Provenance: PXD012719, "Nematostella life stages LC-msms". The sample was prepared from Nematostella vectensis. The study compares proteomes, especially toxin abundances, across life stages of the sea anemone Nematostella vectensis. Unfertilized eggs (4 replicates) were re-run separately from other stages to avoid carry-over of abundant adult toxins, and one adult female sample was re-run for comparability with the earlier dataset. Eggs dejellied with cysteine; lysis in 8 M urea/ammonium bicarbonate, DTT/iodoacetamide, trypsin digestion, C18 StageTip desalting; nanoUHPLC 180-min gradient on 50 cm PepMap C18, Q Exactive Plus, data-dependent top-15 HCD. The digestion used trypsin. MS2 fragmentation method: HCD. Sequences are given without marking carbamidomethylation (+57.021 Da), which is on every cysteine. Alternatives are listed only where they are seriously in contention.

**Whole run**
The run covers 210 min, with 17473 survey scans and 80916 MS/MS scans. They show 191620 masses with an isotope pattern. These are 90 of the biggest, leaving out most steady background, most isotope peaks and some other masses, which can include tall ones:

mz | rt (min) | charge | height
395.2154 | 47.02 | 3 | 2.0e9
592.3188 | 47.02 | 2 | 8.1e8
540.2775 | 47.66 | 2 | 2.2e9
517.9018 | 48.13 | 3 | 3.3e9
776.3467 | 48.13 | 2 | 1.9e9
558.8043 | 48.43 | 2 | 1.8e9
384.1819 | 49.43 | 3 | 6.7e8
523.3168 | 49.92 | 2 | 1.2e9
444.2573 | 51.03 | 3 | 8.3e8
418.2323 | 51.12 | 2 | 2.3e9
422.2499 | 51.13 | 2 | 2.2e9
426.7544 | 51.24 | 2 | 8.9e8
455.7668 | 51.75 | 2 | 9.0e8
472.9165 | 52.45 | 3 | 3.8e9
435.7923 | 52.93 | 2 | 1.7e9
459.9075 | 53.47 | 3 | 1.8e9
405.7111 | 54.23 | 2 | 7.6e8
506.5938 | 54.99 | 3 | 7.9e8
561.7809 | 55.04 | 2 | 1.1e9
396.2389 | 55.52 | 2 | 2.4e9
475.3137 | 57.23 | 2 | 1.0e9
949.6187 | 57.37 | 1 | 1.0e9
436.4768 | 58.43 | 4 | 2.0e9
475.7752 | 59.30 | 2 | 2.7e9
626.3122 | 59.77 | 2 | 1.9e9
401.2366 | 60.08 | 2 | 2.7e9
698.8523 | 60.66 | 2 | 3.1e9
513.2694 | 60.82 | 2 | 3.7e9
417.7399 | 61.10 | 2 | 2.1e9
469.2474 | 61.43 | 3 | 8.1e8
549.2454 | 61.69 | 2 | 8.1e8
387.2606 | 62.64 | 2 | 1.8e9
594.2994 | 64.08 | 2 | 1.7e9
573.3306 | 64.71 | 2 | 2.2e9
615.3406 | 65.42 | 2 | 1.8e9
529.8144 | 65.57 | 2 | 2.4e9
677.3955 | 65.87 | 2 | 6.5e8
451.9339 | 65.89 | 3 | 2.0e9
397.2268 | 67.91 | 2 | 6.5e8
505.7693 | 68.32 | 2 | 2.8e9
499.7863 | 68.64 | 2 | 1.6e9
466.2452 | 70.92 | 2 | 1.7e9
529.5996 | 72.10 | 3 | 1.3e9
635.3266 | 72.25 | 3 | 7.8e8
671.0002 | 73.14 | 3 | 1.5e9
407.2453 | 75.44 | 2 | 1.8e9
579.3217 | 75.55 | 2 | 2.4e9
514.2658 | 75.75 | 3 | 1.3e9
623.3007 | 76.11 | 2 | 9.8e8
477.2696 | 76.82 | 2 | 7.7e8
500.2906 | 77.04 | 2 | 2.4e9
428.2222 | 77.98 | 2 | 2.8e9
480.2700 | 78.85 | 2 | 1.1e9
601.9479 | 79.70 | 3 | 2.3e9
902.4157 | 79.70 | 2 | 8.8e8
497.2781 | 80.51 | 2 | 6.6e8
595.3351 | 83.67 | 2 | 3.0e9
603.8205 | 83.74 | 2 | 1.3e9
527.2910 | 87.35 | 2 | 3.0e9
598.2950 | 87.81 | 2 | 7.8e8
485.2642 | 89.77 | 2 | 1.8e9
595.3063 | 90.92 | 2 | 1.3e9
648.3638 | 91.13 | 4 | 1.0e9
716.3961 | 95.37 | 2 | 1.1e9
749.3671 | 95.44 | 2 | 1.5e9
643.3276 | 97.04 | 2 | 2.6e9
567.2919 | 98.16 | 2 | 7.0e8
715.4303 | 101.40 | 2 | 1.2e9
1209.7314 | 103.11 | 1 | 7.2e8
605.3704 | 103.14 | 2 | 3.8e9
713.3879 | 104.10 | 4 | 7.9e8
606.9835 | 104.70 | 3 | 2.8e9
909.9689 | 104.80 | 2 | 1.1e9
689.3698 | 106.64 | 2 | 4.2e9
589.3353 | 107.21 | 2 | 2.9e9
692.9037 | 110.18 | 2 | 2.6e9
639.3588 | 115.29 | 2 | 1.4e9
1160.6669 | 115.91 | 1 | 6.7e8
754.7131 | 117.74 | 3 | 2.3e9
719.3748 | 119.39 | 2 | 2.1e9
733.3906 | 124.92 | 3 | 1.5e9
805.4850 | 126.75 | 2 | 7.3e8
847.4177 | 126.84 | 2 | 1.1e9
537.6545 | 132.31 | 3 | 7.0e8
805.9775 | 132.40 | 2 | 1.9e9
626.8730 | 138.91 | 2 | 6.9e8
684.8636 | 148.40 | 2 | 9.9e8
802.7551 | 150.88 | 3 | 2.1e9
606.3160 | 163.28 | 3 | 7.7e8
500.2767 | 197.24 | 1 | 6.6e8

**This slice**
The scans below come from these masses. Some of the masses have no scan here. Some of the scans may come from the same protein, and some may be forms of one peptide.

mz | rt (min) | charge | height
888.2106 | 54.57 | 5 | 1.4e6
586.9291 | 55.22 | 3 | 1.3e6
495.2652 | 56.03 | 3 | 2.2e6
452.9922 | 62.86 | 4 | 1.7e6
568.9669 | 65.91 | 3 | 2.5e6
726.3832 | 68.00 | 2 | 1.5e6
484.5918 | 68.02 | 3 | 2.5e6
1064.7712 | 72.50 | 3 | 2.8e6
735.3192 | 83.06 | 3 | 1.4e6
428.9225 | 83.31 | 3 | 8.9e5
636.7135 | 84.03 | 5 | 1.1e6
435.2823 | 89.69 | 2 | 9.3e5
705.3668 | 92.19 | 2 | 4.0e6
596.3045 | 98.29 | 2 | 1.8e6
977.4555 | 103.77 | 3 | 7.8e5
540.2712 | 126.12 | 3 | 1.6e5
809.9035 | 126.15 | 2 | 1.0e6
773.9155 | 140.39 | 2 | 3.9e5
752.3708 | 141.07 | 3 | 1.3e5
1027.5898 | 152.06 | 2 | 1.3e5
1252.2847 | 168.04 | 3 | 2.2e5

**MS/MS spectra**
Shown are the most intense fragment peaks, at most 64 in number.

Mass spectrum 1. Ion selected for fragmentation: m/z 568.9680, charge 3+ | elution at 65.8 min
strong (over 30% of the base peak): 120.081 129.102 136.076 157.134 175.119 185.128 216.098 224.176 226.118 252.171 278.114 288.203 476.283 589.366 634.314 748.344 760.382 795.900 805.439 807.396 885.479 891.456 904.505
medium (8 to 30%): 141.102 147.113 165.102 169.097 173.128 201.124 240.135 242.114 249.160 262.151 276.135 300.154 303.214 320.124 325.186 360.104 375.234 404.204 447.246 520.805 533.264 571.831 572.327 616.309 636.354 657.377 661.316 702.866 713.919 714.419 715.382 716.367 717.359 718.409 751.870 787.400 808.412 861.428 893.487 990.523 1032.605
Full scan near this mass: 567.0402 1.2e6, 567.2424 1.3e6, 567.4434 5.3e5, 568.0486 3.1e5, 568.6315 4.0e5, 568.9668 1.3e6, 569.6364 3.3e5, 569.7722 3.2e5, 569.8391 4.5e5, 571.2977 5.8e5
Interpreted peaks:
175.119: y1
226.118: b2-H2O
303.214: y2
533.264: y4
616.309: b5
634.314: y5
715.382: b6
891.456: y8
990.523: y9
Top candidate: DKICVVVGSITDDKR
Confidence: 0.90

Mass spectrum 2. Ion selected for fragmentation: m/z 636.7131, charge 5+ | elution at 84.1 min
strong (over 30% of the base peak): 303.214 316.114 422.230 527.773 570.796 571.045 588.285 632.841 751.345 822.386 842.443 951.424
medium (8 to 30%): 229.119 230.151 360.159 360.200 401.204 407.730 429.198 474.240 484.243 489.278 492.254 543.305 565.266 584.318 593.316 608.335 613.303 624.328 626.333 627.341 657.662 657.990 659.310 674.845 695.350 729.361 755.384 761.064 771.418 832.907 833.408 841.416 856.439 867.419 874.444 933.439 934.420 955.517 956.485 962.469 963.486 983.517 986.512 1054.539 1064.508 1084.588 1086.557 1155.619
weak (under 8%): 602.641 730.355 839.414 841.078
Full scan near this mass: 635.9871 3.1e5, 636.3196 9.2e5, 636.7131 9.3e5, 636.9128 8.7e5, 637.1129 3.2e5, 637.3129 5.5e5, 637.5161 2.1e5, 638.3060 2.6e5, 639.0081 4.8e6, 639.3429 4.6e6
Interpreted peaks:
303.214: y2
316.114: b3
360.159: int. DIM
401.204: a4
422.230: y12+++
429.198: b4
489.278: y4
492.254: y9++
527.773: y10++
584.318: y11++
624.328: y12-NH3++
626.333: y5
632.841: y12++
659.310: b6
833.408: y16++
841.078: y24+++
841.416: y24+++ 13C
962.469: b9
1054.539: y10
Top candidate: AEDIMVGFVSQHVTPGSCPLAGNSVHADKR
Confidence: 0.90
Likely also present: TKPIECIIEAYNNGQR, charge 3, m/z 635.99; its peaks: b2 230.151, y3 360.200, y4 474.240, y5 588.285, b6 729.361, y6 751.345, y7 822.386, b7 842.443, y8 951.424, y9 1064.508

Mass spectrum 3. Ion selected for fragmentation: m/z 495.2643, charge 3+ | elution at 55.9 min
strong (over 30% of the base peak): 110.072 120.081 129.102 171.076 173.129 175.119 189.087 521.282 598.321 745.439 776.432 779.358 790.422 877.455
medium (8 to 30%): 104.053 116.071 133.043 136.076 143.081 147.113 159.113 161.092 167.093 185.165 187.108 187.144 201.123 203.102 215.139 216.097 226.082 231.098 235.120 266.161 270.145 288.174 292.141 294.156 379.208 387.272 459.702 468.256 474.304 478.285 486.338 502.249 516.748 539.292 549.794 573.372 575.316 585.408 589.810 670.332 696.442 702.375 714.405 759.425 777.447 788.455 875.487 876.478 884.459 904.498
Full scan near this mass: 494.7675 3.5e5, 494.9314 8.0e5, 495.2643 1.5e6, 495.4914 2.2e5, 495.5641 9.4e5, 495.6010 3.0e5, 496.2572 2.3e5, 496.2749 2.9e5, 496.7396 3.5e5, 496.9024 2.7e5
Interpreted peaks:
110.072: immonium H
120.081: immonium F
161.092: a2
171.076: b2-H2O
175.119: y1
189.087: b2
270.145: b3-H2O
292.141: int. PGH
379.208: y3
521.282: y9++
549.794: y10++
589.810: y11-NH3++
598.321: y11++
776.432: y7
904.498: y8
Top candidate: STVPGHQGQLVFGR picked at isotope +1
Confidence: 0.99

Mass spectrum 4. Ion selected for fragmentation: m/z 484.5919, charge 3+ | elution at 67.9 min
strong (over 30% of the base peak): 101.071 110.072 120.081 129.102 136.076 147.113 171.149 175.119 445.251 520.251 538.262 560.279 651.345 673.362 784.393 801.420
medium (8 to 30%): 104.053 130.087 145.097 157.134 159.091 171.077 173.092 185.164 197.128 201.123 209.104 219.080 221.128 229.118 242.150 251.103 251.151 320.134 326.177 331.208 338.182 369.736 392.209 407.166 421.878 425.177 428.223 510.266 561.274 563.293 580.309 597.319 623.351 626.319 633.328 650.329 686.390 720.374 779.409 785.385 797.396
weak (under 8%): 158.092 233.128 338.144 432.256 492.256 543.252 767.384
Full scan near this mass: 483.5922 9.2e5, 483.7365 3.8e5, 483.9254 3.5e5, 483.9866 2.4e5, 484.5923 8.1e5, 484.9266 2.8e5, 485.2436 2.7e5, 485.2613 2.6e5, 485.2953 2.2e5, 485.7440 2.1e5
Interpreted peaks:
101.071: immonium Q
110.072: immonium H
158.092: y1-NH3
175.119: y1
201.123: int. SL
209.104: b2
229.118: int. LD
242.150: int. LQ
320.134: b3-H2O
326.177: b6++
331.208: y3
338.144: b3
392.209: y7-H2O++
407.166: b4-H2O
425.177: b4
428.223: y4-NH3
445.251: y4
510.266: a5
520.251: b5-H2O
538.262: b5
543.252: y5-NH3
560.279: y5
623.351: a6
633.328: b6-H2O
651.345: b6
673.362: y6
779.409: b7
784.393: y7-NH3
801.420: y7
Top candidate: HAESLLQLDNGVR
Confidence: 0.99

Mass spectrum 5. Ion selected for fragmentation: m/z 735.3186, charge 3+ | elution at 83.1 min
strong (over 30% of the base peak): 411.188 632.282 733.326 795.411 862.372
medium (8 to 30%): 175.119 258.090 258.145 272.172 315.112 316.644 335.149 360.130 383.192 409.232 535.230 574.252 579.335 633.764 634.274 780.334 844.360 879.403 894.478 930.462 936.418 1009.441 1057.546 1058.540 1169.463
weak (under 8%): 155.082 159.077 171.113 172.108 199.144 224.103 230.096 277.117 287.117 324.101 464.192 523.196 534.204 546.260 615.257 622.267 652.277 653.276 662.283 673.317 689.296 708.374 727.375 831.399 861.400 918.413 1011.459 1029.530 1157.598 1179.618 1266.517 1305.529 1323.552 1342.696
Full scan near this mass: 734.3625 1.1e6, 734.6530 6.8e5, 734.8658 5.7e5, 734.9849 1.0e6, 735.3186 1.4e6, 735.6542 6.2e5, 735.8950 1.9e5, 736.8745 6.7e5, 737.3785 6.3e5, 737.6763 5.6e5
Interpreted peaks:
155.082: int. GP
159.077: b2
175.119: y1
230.096: int. PC-CO
258.090: int. PC
258.145: b3
277.117: int. FE
315.112: int. GPC
316.644: y5++
324.101: int. YC
335.149: y2
360.130: int. CAQ
464.192: y3
523.196: int. YCAQ
534.204: int. PCFE
535.230: y4
615.257: y5-NH3
632.282: y5
633.764: y10++
652.277: b6
653.276: y11-H2O++
662.283: y11++
733.326: y6
780.334: b7
844.360: y7-H2O
861.400: b8-H2O
862.372: y7
879.403: b8
918.413: b9-H2O
936.418: b9
1009.441: y8
1169.463: y9
1266.517: y10
1305.529: y11-H2O
1323.552: y11
Top candidate: TGVYCAQVGPCFETPAECR picked at isotope +2
Confidence: 0.99

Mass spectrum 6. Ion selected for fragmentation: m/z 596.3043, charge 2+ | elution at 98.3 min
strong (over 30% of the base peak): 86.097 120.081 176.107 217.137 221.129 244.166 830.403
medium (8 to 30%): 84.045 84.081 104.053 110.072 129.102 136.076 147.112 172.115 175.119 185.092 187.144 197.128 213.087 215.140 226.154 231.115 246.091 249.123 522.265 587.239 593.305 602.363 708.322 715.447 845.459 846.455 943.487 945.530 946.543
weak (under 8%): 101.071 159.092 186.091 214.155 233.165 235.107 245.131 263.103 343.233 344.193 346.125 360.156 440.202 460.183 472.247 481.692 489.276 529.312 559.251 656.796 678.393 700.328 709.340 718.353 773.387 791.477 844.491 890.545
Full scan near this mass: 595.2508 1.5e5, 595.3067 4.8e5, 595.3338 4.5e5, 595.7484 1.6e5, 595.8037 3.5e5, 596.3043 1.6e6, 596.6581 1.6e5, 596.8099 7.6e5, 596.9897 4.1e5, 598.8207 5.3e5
Interpreted peaks:
84.045: immonium E-H2O
84.081: immonium K-NH3
86.097: immonium L/I
120.081: immonium F
129.102: y1-H2O
147.112: y1
159.092: immonium W
187.144: int. TI-CO
197.128: int. VP
215.140: int. TI
221.129: a2
226.154: y2-H2O
231.115: b2-H2O
244.166: y2
249.123: b2
343.233: y3
344.193: b3-H2O
472.247: y8++
529.312: y4
773.387: y6
830.403: y7
943.487: y8
Top candidate: FTIGEDWVPK
Confidence: 0.99

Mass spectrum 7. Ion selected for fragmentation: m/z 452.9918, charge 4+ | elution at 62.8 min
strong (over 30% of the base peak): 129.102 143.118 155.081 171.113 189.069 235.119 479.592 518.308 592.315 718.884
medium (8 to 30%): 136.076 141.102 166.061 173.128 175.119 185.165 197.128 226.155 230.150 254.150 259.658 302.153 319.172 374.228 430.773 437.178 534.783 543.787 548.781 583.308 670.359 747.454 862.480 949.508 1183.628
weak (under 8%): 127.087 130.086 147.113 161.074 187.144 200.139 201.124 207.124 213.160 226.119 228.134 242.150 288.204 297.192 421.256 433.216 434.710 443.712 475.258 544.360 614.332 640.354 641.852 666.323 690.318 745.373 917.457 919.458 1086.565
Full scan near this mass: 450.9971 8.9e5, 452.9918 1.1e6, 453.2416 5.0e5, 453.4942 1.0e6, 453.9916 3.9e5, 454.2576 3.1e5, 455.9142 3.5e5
Interpreted peaks:
127.087: int. PG-CO
143.118: int. GL-CO
155.081: int. PG
161.074: a2
171.113: int. GL
175.119: y1
189.069: b2
197.128: int. VP
207.124: int. PH-CO
226.119: int. APG
226.155: int. KP
230.150: int. TK
235.119: int. PH
242.150: int. GLA
254.150: int. PGV
259.658: y4++
302.153: b3
374.228: y6++
421.256: y3
437.178: int. PHSD
475.258: y8++
479.592: y13+++
518.308: y4
534.783: y9-H2O++
543.787: y9++
583.308: y10-H2O++
592.315: y10++
641.852: y11++
666.323: int. PHSDTK
670.359: y12++
718.884: y13++
747.454: y6
862.480: y7
949.508: y8
1086.565: y9
1183.628: y10
Top candidate: MGLAPGVPHSDTKPFVR
Confidence: 0.99

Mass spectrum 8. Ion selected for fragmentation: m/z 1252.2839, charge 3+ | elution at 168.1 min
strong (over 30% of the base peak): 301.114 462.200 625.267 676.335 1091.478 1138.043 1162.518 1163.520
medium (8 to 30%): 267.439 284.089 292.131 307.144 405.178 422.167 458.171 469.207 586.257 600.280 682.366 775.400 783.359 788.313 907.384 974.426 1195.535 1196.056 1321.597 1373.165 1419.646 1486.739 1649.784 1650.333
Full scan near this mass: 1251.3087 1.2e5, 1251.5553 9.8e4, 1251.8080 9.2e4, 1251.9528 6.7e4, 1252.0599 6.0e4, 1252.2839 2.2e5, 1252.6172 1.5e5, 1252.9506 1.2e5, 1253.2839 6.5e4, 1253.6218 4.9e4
Interpreted peaks:
301.114: int. QGD
462.200: y4-H2O
469.207: int. PEQN
676.335: y6
775.400: y7
783.359: b9
1138.043: y20++
1195.535: y21++
1373.165: y24++
Top candidate: GVQGDPASALLELLDPEQNAGFLDHYLDVPVDMSK picked at isotope +1
Confidence: 0.60

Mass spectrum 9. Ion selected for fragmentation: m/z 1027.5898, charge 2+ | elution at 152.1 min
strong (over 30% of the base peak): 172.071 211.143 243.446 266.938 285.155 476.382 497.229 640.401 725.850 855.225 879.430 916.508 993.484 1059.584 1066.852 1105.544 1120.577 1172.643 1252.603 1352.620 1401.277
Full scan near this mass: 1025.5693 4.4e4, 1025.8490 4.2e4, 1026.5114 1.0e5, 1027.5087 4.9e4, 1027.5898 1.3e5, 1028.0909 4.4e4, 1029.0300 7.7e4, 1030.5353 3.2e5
Interpreted peaks:
640.401: b6
1059.584: y9
1172.643: y10
Top candidate: KLDVALEILEELDLTALR
Confidence: 0.60

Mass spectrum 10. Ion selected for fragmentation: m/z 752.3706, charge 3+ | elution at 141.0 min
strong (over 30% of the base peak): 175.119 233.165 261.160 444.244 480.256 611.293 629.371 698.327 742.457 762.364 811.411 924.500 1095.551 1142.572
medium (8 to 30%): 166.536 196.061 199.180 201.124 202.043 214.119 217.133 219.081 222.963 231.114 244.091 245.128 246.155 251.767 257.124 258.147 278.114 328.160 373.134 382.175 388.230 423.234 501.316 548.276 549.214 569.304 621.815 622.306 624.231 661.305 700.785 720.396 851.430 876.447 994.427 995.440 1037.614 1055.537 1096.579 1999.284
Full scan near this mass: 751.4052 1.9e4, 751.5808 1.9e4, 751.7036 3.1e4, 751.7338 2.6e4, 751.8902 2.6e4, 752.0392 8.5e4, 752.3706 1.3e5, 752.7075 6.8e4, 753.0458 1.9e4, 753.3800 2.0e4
Interpreted peaks:
175.119: y1
214.119: int. AAA
257.124: b3
258.147: int. AVS
328.160: b4
373.134: int. NEE
382.175: b5-NH3
423.234: y3
480.256: y4
569.304: b7
611.293: y5
698.327: y6
811.411: y7
924.500: y8
995.440: b11-NH3
1055.537: y9
1142.572: y10
Top candidate: GAQAAAVNEEAVSMIISMGFTR picked at isotope +2
Confidence: 0.70
Next best: GAQAAAVN[Deamidated]EEAVSMIISMGFTR picked at isotope +1 (0.30)
The 1 Da shift has two readings: isotope or deamidation.

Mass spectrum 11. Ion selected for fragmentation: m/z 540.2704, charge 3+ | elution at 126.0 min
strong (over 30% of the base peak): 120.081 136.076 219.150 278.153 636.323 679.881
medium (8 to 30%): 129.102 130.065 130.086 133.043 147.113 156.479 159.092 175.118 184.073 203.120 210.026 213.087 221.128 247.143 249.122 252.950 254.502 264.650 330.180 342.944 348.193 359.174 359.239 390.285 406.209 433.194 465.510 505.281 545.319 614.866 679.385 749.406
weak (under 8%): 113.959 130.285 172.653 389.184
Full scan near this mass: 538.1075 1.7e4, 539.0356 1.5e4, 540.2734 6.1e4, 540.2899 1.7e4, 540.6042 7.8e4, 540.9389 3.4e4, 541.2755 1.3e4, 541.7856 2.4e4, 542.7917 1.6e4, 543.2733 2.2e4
Interpreted peaks:
120.081: immonium F
129.102: y1-H2O
130.086: y1-NH3
136.076: immonium Y
147.113: y1
213.087: int. PD
219.150: a2
221.128: int. TF-CO
247.143: b2
249.122: int. TF
278.153: y2
330.180: b3-H2O
348.193: b3
359.174: int. MVQ
389.184: y3-NH3
406.209: y3
505.281: y4
636.323: y5
749.406: y6
Top candidate: FVTFPDYLMVQMK
Confidence: 0.99

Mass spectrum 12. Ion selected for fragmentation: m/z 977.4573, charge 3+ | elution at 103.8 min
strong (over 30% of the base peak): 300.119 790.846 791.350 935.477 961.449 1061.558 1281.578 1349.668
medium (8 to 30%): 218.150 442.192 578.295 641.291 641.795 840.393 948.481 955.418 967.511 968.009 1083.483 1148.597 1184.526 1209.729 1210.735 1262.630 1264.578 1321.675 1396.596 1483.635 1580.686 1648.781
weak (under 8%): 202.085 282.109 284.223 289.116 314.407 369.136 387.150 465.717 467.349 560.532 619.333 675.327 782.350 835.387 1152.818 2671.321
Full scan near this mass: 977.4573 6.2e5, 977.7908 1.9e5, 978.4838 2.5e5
Interpreted peaks:
218.150: y2
282.109: int. PSD-H2O
289.116: int. SNS
300.119: int. PSD
387.150: int. SPSD
442.192: int. DPTQ
578.295: y5
641.291: y11++
641.795: y11++ 13C
790.846: y14++
791.350: y14++ 13C
835.387: b7
840.393: y7
948.481: b8
955.418: y8
1061.558: b9
1083.483: y9
1148.597: b10
1184.526: y10
1262.630: b11
1281.578: y11
1321.675: a12
1349.668: b12
1396.596: y12
1483.635: y13
1580.686: y14
1648.781: b15
Top candidate: YADLRDTILSNSPSDPTQDFDTQMAK picked at isotope +1
Confidence: 0.99

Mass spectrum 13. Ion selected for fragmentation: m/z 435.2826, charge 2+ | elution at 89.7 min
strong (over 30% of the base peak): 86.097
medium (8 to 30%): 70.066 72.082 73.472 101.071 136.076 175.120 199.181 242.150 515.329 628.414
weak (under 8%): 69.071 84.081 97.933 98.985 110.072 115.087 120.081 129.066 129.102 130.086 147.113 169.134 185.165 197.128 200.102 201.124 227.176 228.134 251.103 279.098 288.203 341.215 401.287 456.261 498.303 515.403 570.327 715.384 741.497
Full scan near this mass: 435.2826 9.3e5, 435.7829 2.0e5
Interpreted peaks:
86.097: immonium L/I
101.071: a2
129.066: b2
175.120: y1
199.181: int. LI-CO
227.176: int. LI
228.134: int. IN
242.150: b3
288.203: y2
401.287: y3
498.303: y4-NH3
515.329: y4
628.414: y5
741.497: y6
Top candidate: GALINLLR
Confidence: 0.95

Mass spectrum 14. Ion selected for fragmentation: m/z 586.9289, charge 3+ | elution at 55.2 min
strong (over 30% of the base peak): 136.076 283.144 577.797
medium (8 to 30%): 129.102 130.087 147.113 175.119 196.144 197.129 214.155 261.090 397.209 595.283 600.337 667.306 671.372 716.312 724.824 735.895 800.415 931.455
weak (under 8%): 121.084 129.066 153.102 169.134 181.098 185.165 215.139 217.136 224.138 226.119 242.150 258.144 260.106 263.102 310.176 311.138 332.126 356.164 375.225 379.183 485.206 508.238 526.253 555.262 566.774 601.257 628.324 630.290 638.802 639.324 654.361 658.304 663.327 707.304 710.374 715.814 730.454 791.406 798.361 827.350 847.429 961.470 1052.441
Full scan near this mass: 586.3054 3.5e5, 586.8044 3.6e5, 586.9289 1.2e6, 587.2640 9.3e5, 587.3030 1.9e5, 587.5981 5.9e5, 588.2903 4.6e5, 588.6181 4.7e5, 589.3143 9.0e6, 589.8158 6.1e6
Interpreted peaks:
129.102: y1-H2O
130.087: y1-NH3
136.076: immonium Y
147.113: y1
263.102: int. FD
283.144: a2
310.176: y2
311.138: b2
397.209: y3
508.238: y4-H2O
526.253: y4
566.774: y10++
595.283: y11++
630.290: y12-NH3++
638.802: y12++
639.324: y5
658.304: y13-H2O++
667.306: y13++
710.374: y6
715.814: y14-H2O++
716.312: b14-H2O++
724.824: y14++
798.361: y15++
847.429: y7
961.470: y8
Top candidate: YFDGSGGNNHALESYK
Confidence: 0.99

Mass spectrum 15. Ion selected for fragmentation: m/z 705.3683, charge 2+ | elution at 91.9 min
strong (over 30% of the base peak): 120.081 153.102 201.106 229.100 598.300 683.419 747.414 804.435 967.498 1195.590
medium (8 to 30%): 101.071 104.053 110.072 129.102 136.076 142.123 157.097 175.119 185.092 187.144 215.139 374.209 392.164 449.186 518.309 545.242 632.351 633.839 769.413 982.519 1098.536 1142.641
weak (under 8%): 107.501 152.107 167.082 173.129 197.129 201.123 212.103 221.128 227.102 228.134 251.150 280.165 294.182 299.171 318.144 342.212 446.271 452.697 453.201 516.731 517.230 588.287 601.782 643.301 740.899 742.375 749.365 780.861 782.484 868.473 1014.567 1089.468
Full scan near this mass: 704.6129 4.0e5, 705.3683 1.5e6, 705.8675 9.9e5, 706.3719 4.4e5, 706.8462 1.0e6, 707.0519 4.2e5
Interpreted peaks:
104.053: immonium M
120.081: immonium F
136.076: immonium Y
175.119: y1
187.144: a2
197.129: b2-H2O
201.106: int. PM-CO
212.103: int. GPG
215.139: b2
229.100: int. PM
294.182: b3-H2O
318.144: int. YGP
374.209: y7++
392.164: int. PMY
446.271: y4
449.186: int. PMYG
588.287: b5-H2O
598.300: y11++
632.351: y6-H2O
747.414: y7
804.435: y8
967.498: y9
1098.536: y10
1195.590: y11
Top candidate: LTPMYGPGFTGLR
Confidence: 0.99

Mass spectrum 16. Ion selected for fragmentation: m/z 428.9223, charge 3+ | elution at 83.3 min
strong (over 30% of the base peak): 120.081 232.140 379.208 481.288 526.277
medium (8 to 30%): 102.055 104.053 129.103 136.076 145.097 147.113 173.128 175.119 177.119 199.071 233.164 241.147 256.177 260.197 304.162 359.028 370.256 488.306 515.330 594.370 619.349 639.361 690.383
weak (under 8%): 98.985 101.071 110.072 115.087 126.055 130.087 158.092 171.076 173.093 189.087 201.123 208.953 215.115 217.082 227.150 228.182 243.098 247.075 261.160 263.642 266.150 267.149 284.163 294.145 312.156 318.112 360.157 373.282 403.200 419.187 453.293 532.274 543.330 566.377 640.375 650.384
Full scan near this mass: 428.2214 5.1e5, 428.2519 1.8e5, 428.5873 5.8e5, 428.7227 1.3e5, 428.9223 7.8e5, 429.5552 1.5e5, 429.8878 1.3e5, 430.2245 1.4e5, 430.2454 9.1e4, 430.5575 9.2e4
Interpreted peaks:
101.071: immonium Q
104.053: immonium M
120.081: b2-NH3++
129.103: y1-H2O
130.087: y1-NH3
147.113: y1
177.119: b3++
228.182: a2
232.140: b4-H2O++
241.147: b4++
247.075: int. MD
256.177: b2
260.197: y2
318.112: int. AMD
360.157: int. MDI
373.282: y3
453.293: a4
481.288: b4
488.306: y4
566.377: a5
594.370: b5
619.349: y5
690.383: y6
Top candidate: RVPQLAMDILK picked at isotope +1
Confidence: 0.90

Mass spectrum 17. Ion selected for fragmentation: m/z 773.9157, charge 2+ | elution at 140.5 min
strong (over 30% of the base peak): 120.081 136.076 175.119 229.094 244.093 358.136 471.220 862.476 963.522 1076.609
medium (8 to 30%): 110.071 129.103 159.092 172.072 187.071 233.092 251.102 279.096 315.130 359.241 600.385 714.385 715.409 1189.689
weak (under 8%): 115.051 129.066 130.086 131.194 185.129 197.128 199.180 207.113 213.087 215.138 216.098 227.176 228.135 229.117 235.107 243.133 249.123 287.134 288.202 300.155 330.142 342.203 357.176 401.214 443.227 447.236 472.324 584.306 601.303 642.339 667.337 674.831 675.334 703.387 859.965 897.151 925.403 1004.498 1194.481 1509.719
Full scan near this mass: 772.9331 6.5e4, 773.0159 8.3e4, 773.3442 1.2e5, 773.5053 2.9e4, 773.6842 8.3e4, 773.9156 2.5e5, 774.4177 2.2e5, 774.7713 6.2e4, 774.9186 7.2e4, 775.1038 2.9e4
Interpreted peaks:
115.051: b1
120.081: immonium F
172.072: b2
175.119: y1
185.129: int. LA
187.071: int. GE
197.128: int. LT-H2O
199.180: int. IL-CO
215.138: int. LT
216.098: int. DQ-CO
227.176: int. IL
229.094: b3
243.133: int. EI
244.093: int. DQ
249.123: int. TF
288.202: y2
300.155: int. GEI
330.142: a4
357.176: int. DQL
358.136: b4
359.241: y3
443.227: a5
471.220: b5
472.324: y4
584.306: b6
600.385: y5
667.337: b7-H2O
715.409: y6
862.476: y7
963.522: y8
1076.609: y9
1189.689: y10
Top candidate: [Carbamyl]-AGGEILTFDQLALR
Confidence: 0.90

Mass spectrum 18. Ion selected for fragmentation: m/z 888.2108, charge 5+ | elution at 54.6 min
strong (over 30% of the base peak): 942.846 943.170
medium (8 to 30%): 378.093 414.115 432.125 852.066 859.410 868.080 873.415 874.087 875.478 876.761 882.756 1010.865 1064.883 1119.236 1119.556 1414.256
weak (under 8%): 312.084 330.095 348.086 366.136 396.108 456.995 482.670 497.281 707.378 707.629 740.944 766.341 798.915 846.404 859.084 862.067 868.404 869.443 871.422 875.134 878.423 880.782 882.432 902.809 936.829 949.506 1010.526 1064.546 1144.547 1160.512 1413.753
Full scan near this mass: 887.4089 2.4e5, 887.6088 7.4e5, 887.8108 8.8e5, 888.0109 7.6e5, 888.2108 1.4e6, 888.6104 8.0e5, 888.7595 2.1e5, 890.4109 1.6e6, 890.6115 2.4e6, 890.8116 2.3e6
Interpreted peaks: -
Top candidate: no reliable match

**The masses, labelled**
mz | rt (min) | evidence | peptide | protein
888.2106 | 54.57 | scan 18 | unassigned | -
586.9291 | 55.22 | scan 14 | YFDGSGGNNHALESYK | Ubiquitin carboxyl-terminal hydrolase (A7REZ3)
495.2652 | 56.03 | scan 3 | STVPGHQGQLVFGR picked at isotope +1 | Purine nucleoside phosphorylase (A7S700)
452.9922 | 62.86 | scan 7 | MGLAPGVPHSDTKPFVR | Large ribosomal subunit protein uL15/eL18 domain-containing protein (A7RJH9)
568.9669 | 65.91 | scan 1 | DKICVVVGSITDDKR | Large ribosomal subunit protein uL15/eL18 domain-containing protein (A7RJH9)
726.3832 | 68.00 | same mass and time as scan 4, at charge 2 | HAESLLQLDNGVR | Ubiquitin carboxyl-terminal hydrolase (A7REZ3)
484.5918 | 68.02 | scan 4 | HAESLLQLDNGVR | Ubiquitin carboxyl-terminal hydrolase (A7REZ3)
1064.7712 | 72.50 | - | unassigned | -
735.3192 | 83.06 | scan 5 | TGVYCAQVGPCFETPAECR picked at isotope +2 | Purine nucleoside phosphorylase (A7S700)
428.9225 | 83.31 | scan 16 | RVPQLAMDILK picked at isotope +1 | Glyoxylate reductase/hydroxypyruvate reductase (A7RL06)
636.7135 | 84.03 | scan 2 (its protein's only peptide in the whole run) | AEDIMVGFVSQHVTPGSCPLAGNSVHADKR | Exonuclease domain-containing protein (A7SA98) (rests on one peptide)
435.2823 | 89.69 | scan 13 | GALINLLR | Nucleolar GTP-binding protein 2 (A7S4K1)
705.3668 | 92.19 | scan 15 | LTPMYGPGFTGLR | Ubiquitin carboxyl-terminal hydrolase (A7REZ3)
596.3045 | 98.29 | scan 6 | FTIGEDWVPK | Ubiquitin carboxyl-terminal hydrolase (A7REZ3)
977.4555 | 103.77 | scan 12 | YADLRDTILSNSPSDPTQDFDTQMAK picked at isotope +1 | Ubiquitin carboxyl-terminal hydrolase (A7REZ3)
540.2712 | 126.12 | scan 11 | FVTFPDYLMVQMK | Ubiquitin carboxyl-terminal hydrolase (A7REZ3)
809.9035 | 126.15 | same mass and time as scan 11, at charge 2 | FVTFPDYLMVQMK | Ubiquitin carboxyl-terminal hydrolase (A7REZ3)
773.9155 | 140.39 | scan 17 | [Carbamyl]-AGGEILTFDQLALR | Large ribosomal subunit protein uL15/eL18 domain-containing protein (A7RJH9)
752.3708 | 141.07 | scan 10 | GAQAAAVNEEAVSMIISMGFTR picked at isotope +2 (uncertain) | Ubiquitin carboxyl-terminal hydrolase (A7REZ3)
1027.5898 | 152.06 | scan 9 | KLDVALEILEELDLTALR (uncertain) | Ubiquitin carboxyl-terminal hydrolase (A7REZ3), if the peptide is right
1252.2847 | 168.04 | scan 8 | GVQGDPASALLELLDPEQNAGFLDHYLDVPVDMSK picked at isotope +1 (uncertain) | endopeptidase La (A7SXE9), if the peptide is right

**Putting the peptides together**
- Scans 1, 7 and 17: 3 peptides of Large ribosomal subunit protein uL15/eL18 domain-containing protein (NEMVEDRAFT_v1g236404, A7RJH9). These scans cover residues 77-91, 116-129 and 152-168 of its 188 residues.
- Scans 3 and 5: 2 peptides of Purine nucleoside phosphorylase (NEMVEDRAFT_v1g207799, A7S700). These scans cover residues 70-83 and 200-218 of its 295 residues.
- Scans 4, 6, 10, 11, 12, 14 and 15: 7 peptides of Ubiquitin carboxyl-terminal hydrolase (NEMVEDRAFT_v1g78936, A7REZ3). These scans cover residues 153-165, 197-212, 291-303, 328-353, 536-548, 550-559 and 657-678 of its 783 residues. Scan 9 may belong here too.